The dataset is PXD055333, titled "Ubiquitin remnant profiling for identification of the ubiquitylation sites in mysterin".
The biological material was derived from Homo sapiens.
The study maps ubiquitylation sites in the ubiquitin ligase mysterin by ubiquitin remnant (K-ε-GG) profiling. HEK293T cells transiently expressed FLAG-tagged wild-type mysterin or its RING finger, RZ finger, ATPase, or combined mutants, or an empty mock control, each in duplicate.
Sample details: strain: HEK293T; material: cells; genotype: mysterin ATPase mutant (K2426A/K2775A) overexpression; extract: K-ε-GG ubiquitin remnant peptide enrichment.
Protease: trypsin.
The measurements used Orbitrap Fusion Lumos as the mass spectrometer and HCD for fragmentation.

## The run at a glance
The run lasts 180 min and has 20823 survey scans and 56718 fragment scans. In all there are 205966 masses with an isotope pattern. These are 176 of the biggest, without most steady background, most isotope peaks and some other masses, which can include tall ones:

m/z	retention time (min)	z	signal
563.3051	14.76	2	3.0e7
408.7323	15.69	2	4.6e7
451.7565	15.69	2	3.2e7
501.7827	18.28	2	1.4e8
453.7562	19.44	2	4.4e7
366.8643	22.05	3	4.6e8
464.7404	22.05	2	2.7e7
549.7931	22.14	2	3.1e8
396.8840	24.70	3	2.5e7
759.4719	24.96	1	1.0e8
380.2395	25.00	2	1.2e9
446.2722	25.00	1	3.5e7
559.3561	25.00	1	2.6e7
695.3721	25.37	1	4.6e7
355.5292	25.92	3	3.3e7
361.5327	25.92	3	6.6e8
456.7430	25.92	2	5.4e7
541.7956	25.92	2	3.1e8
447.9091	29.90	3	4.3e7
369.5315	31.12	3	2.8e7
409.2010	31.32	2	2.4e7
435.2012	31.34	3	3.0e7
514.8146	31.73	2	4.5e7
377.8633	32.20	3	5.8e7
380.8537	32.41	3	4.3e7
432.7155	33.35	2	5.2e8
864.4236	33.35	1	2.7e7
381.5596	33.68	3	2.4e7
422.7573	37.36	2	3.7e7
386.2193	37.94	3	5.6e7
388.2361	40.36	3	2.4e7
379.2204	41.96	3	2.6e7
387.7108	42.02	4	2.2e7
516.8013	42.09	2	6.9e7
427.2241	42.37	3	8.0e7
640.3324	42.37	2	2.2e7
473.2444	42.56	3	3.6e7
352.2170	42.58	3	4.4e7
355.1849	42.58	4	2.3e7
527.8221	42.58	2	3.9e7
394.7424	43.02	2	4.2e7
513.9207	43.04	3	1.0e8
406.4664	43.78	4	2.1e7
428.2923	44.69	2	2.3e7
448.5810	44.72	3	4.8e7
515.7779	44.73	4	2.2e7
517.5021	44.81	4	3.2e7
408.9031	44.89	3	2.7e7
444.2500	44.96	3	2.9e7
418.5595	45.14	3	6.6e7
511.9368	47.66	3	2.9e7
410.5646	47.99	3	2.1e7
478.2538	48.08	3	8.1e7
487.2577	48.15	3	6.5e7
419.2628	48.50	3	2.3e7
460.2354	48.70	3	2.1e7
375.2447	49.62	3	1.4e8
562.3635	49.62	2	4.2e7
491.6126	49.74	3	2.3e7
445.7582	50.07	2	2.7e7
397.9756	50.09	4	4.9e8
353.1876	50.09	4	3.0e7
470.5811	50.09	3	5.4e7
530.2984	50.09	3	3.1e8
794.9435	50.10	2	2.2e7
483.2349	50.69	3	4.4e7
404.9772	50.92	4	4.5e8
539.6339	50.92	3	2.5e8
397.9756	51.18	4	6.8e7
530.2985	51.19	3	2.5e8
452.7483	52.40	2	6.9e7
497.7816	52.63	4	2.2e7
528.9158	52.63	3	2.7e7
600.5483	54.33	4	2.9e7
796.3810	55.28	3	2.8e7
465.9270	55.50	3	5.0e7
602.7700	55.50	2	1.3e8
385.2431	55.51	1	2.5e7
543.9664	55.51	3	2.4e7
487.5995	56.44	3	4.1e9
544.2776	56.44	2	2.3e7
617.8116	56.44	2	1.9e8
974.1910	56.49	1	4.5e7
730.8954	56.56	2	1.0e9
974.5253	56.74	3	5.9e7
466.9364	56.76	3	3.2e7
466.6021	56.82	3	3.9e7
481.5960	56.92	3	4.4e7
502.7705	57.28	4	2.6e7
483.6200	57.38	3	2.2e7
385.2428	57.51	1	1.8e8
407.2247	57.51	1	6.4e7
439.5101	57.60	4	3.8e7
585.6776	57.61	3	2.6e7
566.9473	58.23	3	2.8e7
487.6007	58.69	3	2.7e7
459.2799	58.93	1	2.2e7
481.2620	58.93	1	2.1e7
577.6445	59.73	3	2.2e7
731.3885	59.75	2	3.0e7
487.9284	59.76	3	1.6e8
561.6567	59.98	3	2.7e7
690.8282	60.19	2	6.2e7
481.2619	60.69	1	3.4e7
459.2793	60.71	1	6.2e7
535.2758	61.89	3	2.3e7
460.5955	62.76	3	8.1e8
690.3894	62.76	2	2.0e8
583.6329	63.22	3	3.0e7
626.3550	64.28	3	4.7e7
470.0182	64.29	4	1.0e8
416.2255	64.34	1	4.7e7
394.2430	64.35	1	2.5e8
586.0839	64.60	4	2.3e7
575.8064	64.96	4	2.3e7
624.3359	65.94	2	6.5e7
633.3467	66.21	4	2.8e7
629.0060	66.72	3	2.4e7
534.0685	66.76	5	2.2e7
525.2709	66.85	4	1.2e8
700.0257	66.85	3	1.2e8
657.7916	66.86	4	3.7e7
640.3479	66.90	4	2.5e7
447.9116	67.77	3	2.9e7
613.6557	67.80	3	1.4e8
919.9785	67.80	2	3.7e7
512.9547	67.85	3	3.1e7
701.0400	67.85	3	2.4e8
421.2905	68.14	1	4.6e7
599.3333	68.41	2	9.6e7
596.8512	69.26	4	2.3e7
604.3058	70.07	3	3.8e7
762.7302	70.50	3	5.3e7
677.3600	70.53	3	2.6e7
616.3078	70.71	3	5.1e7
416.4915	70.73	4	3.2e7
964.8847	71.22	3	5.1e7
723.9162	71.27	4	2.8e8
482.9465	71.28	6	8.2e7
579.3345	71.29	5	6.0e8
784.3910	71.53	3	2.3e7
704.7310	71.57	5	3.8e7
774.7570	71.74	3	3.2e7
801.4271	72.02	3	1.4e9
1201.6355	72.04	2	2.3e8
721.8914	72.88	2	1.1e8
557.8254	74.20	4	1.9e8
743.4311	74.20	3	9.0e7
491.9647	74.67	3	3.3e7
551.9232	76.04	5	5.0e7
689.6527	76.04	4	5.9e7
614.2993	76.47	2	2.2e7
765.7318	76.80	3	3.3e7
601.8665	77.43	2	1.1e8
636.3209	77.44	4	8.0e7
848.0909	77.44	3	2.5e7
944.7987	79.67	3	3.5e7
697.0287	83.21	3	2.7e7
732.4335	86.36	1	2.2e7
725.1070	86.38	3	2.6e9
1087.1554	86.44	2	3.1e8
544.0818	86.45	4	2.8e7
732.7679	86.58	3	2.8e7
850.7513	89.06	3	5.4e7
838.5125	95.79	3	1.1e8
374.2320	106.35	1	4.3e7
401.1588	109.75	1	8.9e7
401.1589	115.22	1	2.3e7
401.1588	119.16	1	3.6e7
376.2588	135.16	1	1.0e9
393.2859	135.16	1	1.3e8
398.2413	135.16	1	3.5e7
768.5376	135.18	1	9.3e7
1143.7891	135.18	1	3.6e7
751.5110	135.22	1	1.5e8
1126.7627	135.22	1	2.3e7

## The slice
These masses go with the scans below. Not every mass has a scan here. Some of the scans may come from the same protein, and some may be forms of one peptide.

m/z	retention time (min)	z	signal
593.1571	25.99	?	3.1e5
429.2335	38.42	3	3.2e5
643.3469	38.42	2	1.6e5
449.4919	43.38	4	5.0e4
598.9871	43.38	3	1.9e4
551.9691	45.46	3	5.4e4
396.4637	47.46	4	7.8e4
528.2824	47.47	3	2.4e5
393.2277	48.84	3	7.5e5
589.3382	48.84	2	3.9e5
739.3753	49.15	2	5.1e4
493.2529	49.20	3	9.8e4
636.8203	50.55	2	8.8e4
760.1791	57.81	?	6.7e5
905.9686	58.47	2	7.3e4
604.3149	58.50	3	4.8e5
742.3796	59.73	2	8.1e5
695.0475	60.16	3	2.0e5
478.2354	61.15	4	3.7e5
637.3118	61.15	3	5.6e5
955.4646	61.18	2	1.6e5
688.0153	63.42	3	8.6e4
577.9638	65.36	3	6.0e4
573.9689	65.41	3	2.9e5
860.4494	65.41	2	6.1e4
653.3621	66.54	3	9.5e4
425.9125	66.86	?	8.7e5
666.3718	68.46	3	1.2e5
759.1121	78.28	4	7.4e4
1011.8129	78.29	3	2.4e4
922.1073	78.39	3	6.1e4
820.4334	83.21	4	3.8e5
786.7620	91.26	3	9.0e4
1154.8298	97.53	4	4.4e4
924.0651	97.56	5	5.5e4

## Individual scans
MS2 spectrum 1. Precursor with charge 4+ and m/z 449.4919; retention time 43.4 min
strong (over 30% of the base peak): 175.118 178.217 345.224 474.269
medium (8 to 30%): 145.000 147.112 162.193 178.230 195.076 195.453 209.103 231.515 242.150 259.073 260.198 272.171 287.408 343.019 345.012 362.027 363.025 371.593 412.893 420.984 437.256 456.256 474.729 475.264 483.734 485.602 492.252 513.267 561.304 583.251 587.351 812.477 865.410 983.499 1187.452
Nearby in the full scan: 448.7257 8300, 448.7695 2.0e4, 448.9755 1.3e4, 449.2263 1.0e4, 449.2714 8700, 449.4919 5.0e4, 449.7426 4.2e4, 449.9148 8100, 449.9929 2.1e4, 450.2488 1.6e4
Peptide: AHERLEETK[GG]LEAVR (prob. 99%)
Protein: MAGUK p55 subfamily member 2 (MPP2, Q14168)
Annotation: 175.118 y1, 209.103 b2, 345.224 y3, 456.256 y4-H2O, 474.269 y4, 474.729 b8-H2O++, 483.734 b8++, 587.351 y5, 865.410 b7

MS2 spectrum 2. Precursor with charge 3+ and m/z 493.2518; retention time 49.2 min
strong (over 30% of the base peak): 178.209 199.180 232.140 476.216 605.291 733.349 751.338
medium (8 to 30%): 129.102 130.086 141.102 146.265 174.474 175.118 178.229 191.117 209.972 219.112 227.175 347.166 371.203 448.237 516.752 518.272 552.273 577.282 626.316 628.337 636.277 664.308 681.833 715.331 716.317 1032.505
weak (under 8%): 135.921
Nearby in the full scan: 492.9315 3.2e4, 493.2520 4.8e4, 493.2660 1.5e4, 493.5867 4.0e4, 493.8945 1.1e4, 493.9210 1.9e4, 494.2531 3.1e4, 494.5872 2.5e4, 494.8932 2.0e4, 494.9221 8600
Peptide: NK[GG]TGLVSSTWDR (prob. 99%)
Protein: DCC-interacting protein 13-alpha (APPL1, Q9UKG1)
Annotation: 175.118 y1, 476.216 y3, 552.273 y10-H2O++, 577.282 y4, 628.337 b5, 664.308 y5, 751.338 y6

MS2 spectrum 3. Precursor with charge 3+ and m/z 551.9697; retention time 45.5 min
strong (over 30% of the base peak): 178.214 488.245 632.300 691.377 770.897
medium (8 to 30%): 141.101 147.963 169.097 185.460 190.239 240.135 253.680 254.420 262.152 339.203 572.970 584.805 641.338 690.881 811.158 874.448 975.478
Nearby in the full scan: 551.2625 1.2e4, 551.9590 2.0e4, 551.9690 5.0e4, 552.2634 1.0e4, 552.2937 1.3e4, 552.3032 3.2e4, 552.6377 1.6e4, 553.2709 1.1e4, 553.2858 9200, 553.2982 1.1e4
Peptide: PAAVVLQTK[GG]GSPESR (prob. 99%)
Protein: Neutral alpha-glucosidase AB (GANAB, Q14697)
Annotation: 141.101 a2, 169.097 b2, 240.135 b3, 262.152 y2, 339.203 b4, 488.245 y4, 632.300 y6, 874.448 y7, 975.478 y8

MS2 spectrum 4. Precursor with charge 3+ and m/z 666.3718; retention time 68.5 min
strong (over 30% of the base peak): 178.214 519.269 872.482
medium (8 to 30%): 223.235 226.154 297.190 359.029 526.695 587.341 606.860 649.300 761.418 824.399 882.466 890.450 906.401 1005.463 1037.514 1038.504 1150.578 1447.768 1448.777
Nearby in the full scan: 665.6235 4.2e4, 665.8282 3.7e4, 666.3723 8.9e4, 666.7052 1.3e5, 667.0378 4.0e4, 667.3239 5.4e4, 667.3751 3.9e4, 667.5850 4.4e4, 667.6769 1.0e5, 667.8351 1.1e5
Peptide: GPVPAKPTVLFEK[GG]MGVGR (prob. 90%)
Protein: Microtubule-associated protein 1S (MAP1S, Q66K74)
Annotation: 226.154 a3, 297.190 int PAK, 519.269 y5, 872.482 y15++, 890.450 y7, 1037.514 y8, 1447.768 y12, 1448.777 y12 isotope

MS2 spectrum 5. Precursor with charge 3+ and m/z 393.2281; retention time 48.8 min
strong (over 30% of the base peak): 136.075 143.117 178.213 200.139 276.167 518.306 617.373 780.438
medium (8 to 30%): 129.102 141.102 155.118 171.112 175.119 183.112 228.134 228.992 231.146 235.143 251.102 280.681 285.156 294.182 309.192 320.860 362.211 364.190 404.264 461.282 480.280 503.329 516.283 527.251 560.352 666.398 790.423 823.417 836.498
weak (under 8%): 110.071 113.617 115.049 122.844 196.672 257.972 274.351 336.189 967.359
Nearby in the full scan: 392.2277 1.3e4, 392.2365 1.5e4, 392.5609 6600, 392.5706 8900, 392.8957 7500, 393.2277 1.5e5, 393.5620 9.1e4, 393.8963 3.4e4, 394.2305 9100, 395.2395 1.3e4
Peptide: NLGLYVK[GG]TR (prob. 99%)
Protein: Neutral alpha-glucosidase AB (GANAB, Q14697)
Annotation: 136.075 imm. Y, 143.117 int LG-CO, 171.112 int LG, 175.119 y1, 200.139 a2, 228.134 b2, 276.167 y2, 285.156 b3, 309.192 y4++, 518.306 y3, 617.373 y4, 780.438 y5

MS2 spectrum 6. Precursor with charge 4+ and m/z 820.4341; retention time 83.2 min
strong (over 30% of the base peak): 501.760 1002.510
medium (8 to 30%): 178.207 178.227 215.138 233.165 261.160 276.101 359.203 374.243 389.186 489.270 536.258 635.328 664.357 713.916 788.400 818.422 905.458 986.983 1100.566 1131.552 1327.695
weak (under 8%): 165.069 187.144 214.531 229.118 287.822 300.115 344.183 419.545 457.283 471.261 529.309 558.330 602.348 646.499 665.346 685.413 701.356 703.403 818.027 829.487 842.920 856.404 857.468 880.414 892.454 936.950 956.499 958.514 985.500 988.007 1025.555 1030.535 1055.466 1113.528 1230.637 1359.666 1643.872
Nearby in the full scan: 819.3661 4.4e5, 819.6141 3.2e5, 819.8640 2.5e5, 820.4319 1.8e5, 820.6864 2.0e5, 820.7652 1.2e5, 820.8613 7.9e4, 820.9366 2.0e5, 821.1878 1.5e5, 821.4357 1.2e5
Peptide: GGM[Oxidation]QIFVK[GG]TLTGKTITLEVEPSDTIENVK (prob. 75%); else GGM[Oxidation]QIFVKTLTGK[GG]TITLEVEPSDTIENVK (prob. 10%)
The peaks do not settle the modification site.
Protein: Polyubiquitin-C (UBC, P0CG48) (or a close relative)
Annotation under the best match: 344.183 int TLE, 389.186 int M[Oxidation]QI, 471.261 y4-H2O, 489.270 y4, 501.760 y9++, 536.258 int M[Oxidation]QIF, 602.348 y5, 703.403 y6, 818.422 y7, 905.458 y8, 958.514 y17++, 1002.510 y9, 1131.552 y10, 1230.637 y11, 1359.666 y12

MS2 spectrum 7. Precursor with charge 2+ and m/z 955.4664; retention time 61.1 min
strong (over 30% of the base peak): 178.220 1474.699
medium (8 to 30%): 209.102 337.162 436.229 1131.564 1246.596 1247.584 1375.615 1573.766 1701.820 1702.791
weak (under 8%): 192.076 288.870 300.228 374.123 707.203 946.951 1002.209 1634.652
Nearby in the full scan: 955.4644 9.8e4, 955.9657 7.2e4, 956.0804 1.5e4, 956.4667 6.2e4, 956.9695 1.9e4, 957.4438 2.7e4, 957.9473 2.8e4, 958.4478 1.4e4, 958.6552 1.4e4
Peptide: AHQVVEDGYEFFAK[GG]R (prob. 90%)
Protein: Serine/threonine-protein phosphatase PP1-alpha catalytic subunit (PPP1CA, P62136) (or a close relative)
Annotation: 209.102 b2, 337.162 b3, 436.229 b4, 946.951 p-NH3++, 1131.564 y8, 1246.596 y9, 1375.615 y10, 1474.699 y11, 1573.766 y12, 1701.820 y13

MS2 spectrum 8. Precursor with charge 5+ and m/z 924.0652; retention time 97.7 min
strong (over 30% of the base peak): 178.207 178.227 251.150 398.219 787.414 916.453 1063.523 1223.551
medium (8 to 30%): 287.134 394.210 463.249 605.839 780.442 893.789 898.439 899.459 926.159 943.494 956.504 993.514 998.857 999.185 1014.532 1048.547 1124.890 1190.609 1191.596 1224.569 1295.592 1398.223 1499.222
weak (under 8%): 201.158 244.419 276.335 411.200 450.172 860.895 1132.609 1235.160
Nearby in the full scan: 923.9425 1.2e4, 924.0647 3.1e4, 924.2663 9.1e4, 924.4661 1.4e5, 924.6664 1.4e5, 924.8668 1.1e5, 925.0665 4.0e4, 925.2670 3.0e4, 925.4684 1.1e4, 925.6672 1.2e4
Peptide: IHFPLATYAPVISAEK[GG]AYHEQLTVAEITNAC[Carbamidomethyl]FEPANQMVK (prob. 90%)
Protein: Tubulin alpha-1C chain (TUBA1C, Q9BQE3)
Annotation: 251.150 b2, 287.134 int TNA, 394.210 y7++, 398.219 b3, 411.200 int PANQ, 463.249 b8-H2O++, 605.839 b11++, 780.442 b7, 787.414 y7, 898.439 y23+++, 916.453 y8, 943.494 b8, 998.857 b26+++, 999.185 b26+++ isotope, 1014.532 b9, 1063.523 y9, 1223.551 y10

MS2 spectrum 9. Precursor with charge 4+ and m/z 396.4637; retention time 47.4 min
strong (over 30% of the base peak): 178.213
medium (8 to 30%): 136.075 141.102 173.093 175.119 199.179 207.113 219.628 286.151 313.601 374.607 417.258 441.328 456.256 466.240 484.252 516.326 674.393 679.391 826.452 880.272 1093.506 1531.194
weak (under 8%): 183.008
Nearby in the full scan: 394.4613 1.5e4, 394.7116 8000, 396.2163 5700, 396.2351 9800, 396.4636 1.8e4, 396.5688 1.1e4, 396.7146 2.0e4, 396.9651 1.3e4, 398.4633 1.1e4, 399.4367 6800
Peptide: REPTVSSFYVK[GG]R (prob. 99%)
Protein: Nucleolar complex protein 4 homolog (NOC4L, Q9BVI4)
Annotation: 136.075 imm. Y, 175.119 y1, 286.151 b2, 417.258 y2, 456.256 a4, 466.240 b4-H2O, 484.252 b4, 516.326 y3, 679.391 y4, 826.452 y5

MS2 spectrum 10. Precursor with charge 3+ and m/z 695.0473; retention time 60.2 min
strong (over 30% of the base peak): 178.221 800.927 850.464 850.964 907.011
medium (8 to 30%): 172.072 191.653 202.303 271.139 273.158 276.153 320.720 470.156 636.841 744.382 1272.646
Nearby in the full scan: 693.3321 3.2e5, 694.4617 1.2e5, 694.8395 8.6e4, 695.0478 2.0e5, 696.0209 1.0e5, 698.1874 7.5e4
Peptide: GNVLVLSQHK[GG]FASNVVEK (prob. 65%); else GNVLVLSQHKFASNVVEK[GG] (prob. 25%)
The peaks do not settle the modification site.
Protein: Pumilio homolog 1 (PUM1, Q14671)
Annotation under the best match: 172.072 b2, 271.139 b3, 276.153 y2, 636.841 y10++, 744.382 y12++, 800.927 y13++, 850.464 y14++, 850.964 y14++ isotope, 907.011 y15++, 1272.646 y10

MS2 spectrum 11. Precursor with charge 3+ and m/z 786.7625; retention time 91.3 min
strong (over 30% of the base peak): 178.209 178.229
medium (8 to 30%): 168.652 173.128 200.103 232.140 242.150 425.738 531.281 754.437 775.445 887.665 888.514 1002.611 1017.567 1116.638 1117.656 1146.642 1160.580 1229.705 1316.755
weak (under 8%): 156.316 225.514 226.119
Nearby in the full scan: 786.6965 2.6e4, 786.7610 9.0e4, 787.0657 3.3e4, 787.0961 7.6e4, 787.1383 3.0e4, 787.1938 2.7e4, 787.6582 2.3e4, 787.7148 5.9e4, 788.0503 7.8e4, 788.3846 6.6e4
Peptide: LQAEVLEC[Carbamidomethyl]VSLVELTSLK[GG]GR (prob. 90%)
Protein: Adenine phosphoribosyltransferase (APRT, P07741)
Annotation: 232.140 y2, 242.150 b2, 775.445 y6, 1017.567 y8, 1116.638 y9, 1316.755 y11

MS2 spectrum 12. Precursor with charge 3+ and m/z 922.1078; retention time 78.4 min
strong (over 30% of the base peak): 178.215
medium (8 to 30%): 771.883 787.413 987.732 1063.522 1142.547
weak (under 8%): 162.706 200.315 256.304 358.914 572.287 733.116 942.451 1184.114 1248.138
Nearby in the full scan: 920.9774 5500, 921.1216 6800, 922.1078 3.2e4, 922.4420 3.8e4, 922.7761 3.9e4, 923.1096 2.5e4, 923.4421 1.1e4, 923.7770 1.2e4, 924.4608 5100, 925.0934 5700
Peptide: AYHEQLTVAEITNAC[Carbamidomethyl]FEPANQMVK (prob. 60%)
Protein: Tubulin alpha-1C chain (TUBA1C, Q9BQE3), if the peptide is right
Annotation: 787.413 y7, 942.451 b8, 1063.522 y9, 1142.547 b10

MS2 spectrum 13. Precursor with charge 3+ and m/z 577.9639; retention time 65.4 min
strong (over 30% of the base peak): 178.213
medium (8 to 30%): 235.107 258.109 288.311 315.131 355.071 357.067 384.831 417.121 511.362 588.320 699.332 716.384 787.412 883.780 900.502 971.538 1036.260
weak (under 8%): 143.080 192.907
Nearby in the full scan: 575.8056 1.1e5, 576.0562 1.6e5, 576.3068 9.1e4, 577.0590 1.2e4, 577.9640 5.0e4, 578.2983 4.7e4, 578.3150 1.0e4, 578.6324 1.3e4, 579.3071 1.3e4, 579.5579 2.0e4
Peptide: AADFIDQALAQK[GG]NGR (prob. 99%)
Protein: Dual specificity protein phosphatase 3 (DUSP3, P51452)
Annotation: 143.080 b2, 258.109 b3, 315.131 int DQA, 588.320 y4, 716.384 y5, 787.412 y6, 900.502 y7, 971.538 y8

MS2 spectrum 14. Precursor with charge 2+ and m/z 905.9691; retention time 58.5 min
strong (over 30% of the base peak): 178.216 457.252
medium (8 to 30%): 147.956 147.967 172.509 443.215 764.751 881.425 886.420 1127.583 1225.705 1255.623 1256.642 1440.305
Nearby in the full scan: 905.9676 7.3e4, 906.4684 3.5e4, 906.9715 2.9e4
Peptide: AELEIQK[GG]DALEPGQR (prob. 90%)
Protein: Adenine phosphoribosyltransferase (APRT, P07741)
Annotation: 443.215 b4, 457.252 y4, 1127.583 y9, 1255.623 y10

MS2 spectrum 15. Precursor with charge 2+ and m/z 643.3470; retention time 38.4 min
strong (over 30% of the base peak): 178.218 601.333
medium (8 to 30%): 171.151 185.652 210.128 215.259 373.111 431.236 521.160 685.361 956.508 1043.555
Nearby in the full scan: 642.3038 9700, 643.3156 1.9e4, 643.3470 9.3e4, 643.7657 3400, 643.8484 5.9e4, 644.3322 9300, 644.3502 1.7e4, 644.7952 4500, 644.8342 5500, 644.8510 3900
Peptide: K[GG]SNQIPTEVR (prob. 90%)
Protein: FUN14 domain-containing protein 2 (FUNDC2, Q9BWH2)
Annotation: 601.333 y5, 685.361 b5, 956.508 y8, 1043.555 y9

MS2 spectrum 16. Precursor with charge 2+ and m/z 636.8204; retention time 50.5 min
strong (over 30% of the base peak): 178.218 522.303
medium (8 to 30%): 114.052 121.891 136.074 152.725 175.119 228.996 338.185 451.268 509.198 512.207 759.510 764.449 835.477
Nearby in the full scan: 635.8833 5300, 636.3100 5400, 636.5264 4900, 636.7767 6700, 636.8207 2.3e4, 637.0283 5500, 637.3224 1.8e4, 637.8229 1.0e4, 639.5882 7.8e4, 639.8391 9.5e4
Peptide: [Gln->pyro-Glu]-QPDNAK[GG]ALYR (prob. 99%)
Protein: Tetratricopeptide repeat protein 9C (TTC9C, Q8N5M4)
Annotation: 136.074 imm. Y, 175.119 y1, 338.185 y2, 451.268 y3, 509.198 b5, 522.303 y4, 764.449 y5, 835.477 y6

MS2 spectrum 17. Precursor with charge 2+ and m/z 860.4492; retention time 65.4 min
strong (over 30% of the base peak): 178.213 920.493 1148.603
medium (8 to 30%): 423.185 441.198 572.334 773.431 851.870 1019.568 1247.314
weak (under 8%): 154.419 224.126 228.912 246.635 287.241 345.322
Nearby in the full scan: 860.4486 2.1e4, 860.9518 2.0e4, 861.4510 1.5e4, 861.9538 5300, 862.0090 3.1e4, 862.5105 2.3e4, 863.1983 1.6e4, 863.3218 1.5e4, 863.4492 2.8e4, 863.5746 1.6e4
Peptide: ELDTIEVFPTK[GG]SAR (prob. 90%)
Protein: Alpha/beta hydrolase domain-containing protein 17A (ABHD17A, Q96GS6)
Annotation: 441.198 b4-H2O, 773.431 y6, 920.493 y7, 1019.568 y8, 1148.603 y9

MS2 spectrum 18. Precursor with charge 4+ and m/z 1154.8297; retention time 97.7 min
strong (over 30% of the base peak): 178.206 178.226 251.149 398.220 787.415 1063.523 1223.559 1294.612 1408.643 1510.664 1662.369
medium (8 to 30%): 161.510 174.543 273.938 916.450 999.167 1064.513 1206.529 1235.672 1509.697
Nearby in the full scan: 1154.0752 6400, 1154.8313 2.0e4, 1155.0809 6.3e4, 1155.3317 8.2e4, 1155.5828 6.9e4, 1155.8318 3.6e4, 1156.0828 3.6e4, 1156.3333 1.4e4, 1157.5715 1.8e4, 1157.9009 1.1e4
Same neutral mass as scan 8, at another charge and at about the same time. Recurring here: that scan's b2, b3, y7, y8, y9 and y10.
Peptide: IHFPLATYAPVISAEK[GG]AYHEQLTVAEITNAC[Carbamidomethyl]FEPANQMVK (prob. 60%)
Protein: Tubulin alpha-1C chain (TUBA1C, Q9BQE3), if the peptide is right
Annotation: 251.149 b2, 398.220 b3, 787.415 y7, 916.450 y8, 1063.523 y9, 1206.529 y10-NH3, 1223.559 y10, 1294.612 y11, 1408.643 y12, 1509.697 y13

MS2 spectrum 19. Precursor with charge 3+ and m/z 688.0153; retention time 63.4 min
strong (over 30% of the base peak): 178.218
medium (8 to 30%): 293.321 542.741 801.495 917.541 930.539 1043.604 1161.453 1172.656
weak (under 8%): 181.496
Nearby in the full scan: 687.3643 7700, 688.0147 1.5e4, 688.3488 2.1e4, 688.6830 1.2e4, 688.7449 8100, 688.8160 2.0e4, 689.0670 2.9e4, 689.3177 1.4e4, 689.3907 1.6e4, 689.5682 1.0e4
Peptide: ETDGTEGTVEIETVK[GG]LAR (prob. 60%)
Protein: Protein phosphatase 1E (PPM1E, Q8WY54), if the peptide is right
Annotation: 801.495 y6, 930.539 y7, 1043.604 y8, 1172.656 y9

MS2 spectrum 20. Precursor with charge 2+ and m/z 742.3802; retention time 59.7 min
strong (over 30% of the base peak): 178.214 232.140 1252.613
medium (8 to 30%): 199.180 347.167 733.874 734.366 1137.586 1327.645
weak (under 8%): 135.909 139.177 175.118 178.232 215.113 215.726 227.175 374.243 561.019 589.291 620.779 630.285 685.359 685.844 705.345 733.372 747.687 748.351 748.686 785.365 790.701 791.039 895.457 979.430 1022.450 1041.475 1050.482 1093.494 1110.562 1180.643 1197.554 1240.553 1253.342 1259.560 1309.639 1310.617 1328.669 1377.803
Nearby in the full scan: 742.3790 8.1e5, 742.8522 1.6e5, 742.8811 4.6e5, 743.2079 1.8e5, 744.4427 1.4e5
Peptide: K[GG]GTISFFEIDGR (prob. 80%)
Protein: Histone acetyltransferase KAT5 (KAT5, Q92993), if the peptide is right
Annotation: 175.118 y1, 215.113 y2-NH3, 232.140 y2, 347.167 y3, 589.291 y5, 733.372 p-H2O++, 733.874 p-NH3++, 895.457 b7, 1137.586 b9, 1252.613 b10, 1309.639 b11

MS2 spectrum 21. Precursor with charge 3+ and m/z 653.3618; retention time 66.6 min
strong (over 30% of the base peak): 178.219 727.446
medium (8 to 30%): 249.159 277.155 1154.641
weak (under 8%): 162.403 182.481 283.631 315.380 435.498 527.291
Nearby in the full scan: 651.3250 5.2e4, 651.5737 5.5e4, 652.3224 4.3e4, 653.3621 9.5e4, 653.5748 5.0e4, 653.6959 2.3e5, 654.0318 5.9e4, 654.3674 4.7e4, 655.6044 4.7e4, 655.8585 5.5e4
Peptide: IYVGNASVAQDIPK[GG]LQK (prob. 55%)
Protein: Dual specificity protein phosphatase 3 (DUSP3, P51452), if the peptide is right
Annotation: 249.159 a2, 277.155 b2, 727.446 y5, 1154.641 y9

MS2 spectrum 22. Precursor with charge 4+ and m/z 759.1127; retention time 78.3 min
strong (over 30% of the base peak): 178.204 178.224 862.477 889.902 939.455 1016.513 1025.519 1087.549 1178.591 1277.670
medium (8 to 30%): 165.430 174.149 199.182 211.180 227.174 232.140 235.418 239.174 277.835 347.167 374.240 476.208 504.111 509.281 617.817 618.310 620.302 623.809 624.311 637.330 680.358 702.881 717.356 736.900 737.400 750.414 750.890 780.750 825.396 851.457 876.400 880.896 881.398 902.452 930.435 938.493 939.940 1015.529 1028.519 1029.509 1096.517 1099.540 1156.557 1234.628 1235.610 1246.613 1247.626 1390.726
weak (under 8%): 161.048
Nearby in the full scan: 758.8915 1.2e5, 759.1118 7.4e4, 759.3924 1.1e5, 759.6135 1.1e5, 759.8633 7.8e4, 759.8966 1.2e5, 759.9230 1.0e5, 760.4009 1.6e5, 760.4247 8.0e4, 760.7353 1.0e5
Peptide: EYEK[GG]QRFPLGGDDEVMSSTLQQFSK (prob. 90%)
Protein: DCC-interacting protein 13-alpha (APPL1, Q9UKG1)
Annotation: 509.281 y4, 620.302 y5-NH3, 637.330 y5, 750.414 y6, 825.396 b13++, 851.457 y7, 880.896 b14-H2O++, 881.398 b14-NH3++, 889.902 b14++, 930.435 b6-H2O, 938.493 y8, 939.455 b15++, 1025.519 y9, 1156.557 y10

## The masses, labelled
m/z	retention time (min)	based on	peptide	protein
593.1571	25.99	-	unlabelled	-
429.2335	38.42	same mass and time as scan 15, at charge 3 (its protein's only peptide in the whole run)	K[GG]SNQIPTEVR	FUNDC2 (rests on one peptide)
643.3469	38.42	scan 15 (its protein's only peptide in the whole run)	K[GG]SNQIPTEVR	FUNDC2 (rests on one peptide)
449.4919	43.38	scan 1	AHERLEETK[GG]LEAVR	MPP2
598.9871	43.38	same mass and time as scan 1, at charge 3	AHERLEETK[GG]LEAVR	MPP2
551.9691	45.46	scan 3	PAAVVLQTK[GG]GSPESR	GANAB
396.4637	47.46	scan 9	REPTVSSFYVK[GG]R	NOC4L
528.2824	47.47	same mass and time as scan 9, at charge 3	REPTVSSFYVK[GG]R	NOC4L
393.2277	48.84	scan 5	NLGLYVK[GG]TR	GANAB
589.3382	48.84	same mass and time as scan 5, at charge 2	NLGLYVK[GG]TR	GANAB
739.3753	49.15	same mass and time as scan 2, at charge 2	NK[GG]TGLVSSTWDR	APPL1
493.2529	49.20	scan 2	NK[GG]TGLVSSTWDR	APPL1
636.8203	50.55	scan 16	[Gln->pyro-Glu]-QPDNAK[GG]ALYR	TTC9C
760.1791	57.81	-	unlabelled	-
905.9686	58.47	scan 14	AELEIQK[GG]DALEPGQR	APRT
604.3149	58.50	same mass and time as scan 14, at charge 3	AELEIQK[GG]DALEPGQR	APRT
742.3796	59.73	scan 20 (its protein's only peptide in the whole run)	K[GG]GTISFFEIDGR (uncertain)	KAT5, if the peptide is right (rests on one peptide)
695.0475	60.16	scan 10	GNVLVLSQHK[GG]FASNVVEK (site uncertain)	PUM1
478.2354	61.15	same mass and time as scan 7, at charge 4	AHQVVEDGYEFFAK[GG]R	PPP1CA (or a close relative)
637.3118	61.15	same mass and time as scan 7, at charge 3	AHQVVEDGYEFFAK[GG]R	PPP1CA (or a close relative)
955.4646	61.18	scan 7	AHQVVEDGYEFFAK[GG]R	PPP1CA (or a close relative)
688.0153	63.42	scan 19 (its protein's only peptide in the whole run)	ETDGTEGTVEIETVK[GG]LAR (uncertain)	PPM1E, if the peptide is right (rests on one peptide)
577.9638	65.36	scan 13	AADFIDQALAQK[GG]NGR	DUSP3
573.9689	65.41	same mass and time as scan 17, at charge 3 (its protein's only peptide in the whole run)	ELDTIEVFPTK[GG]SAR	ABHD17A (rests on one peptide)
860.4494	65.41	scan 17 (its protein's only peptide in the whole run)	ELDTIEVFPTK[GG]SAR	ABHD17A (rests on one peptide)
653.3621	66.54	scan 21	IYVGNASVAQDIPK[GG]LQK (uncertain)	DUSP3, if the peptide is right
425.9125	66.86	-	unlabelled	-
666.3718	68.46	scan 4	GPVPAKPTVLFEK[GG]MGVGR	MAP1S
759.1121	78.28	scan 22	EYEK[GG]QRFPLGGDDEVMSSTLQQFSK	APPL1
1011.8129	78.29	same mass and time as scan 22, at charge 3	EYEK[GG]QRFPLGGDDEVMSSTLQQFSK	APPL1
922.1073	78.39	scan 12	AYHEQLTVAEITNAC[Carbamidomethyl]FEPANQMVK (uncertain)	TUBA1C, if the peptide is right
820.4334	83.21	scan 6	GGM[Oxidation]QIFVK[GG]TLTGKTITLEVEPSDTIENVK (site uncertain)	UBC (or a close relative)
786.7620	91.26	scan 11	LQAEVLEC[Carbamidomethyl]VSLVELTSLK[GG]GR	APRT
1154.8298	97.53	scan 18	IHFPLATYAPVISAEK[GG]AYHEQLTVAEITNAC[Carbamidomethyl]FEPANQMVK (uncertain)	TUBA1C, if the peptide is right
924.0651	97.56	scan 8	IHFPLATYAPVISAEK[GG]AYHEQLTVAEITNAC[Carbamidomethyl]FEPANQMVK	TUBA1C

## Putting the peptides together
- Scans 2 and 22: 2 peptides of DCC-interacting protein 13-alpha (APPL1, Q9UKG1). These scans cover residues 67-91 and 288-299 of its 709 residues.
- Scans 3 and 5: 2 peptides of Neutral alpha-glucosidase AB (GANAB, Q14697). These scans cover residues 485-493 and 900-914 of its 944 residues.
- Scans 11 and 14: 2 peptides of Adenine phosphoribosyltransferase (APRT, P07741). These scans cover residues 108-122 and 146-165 of its 180 residues.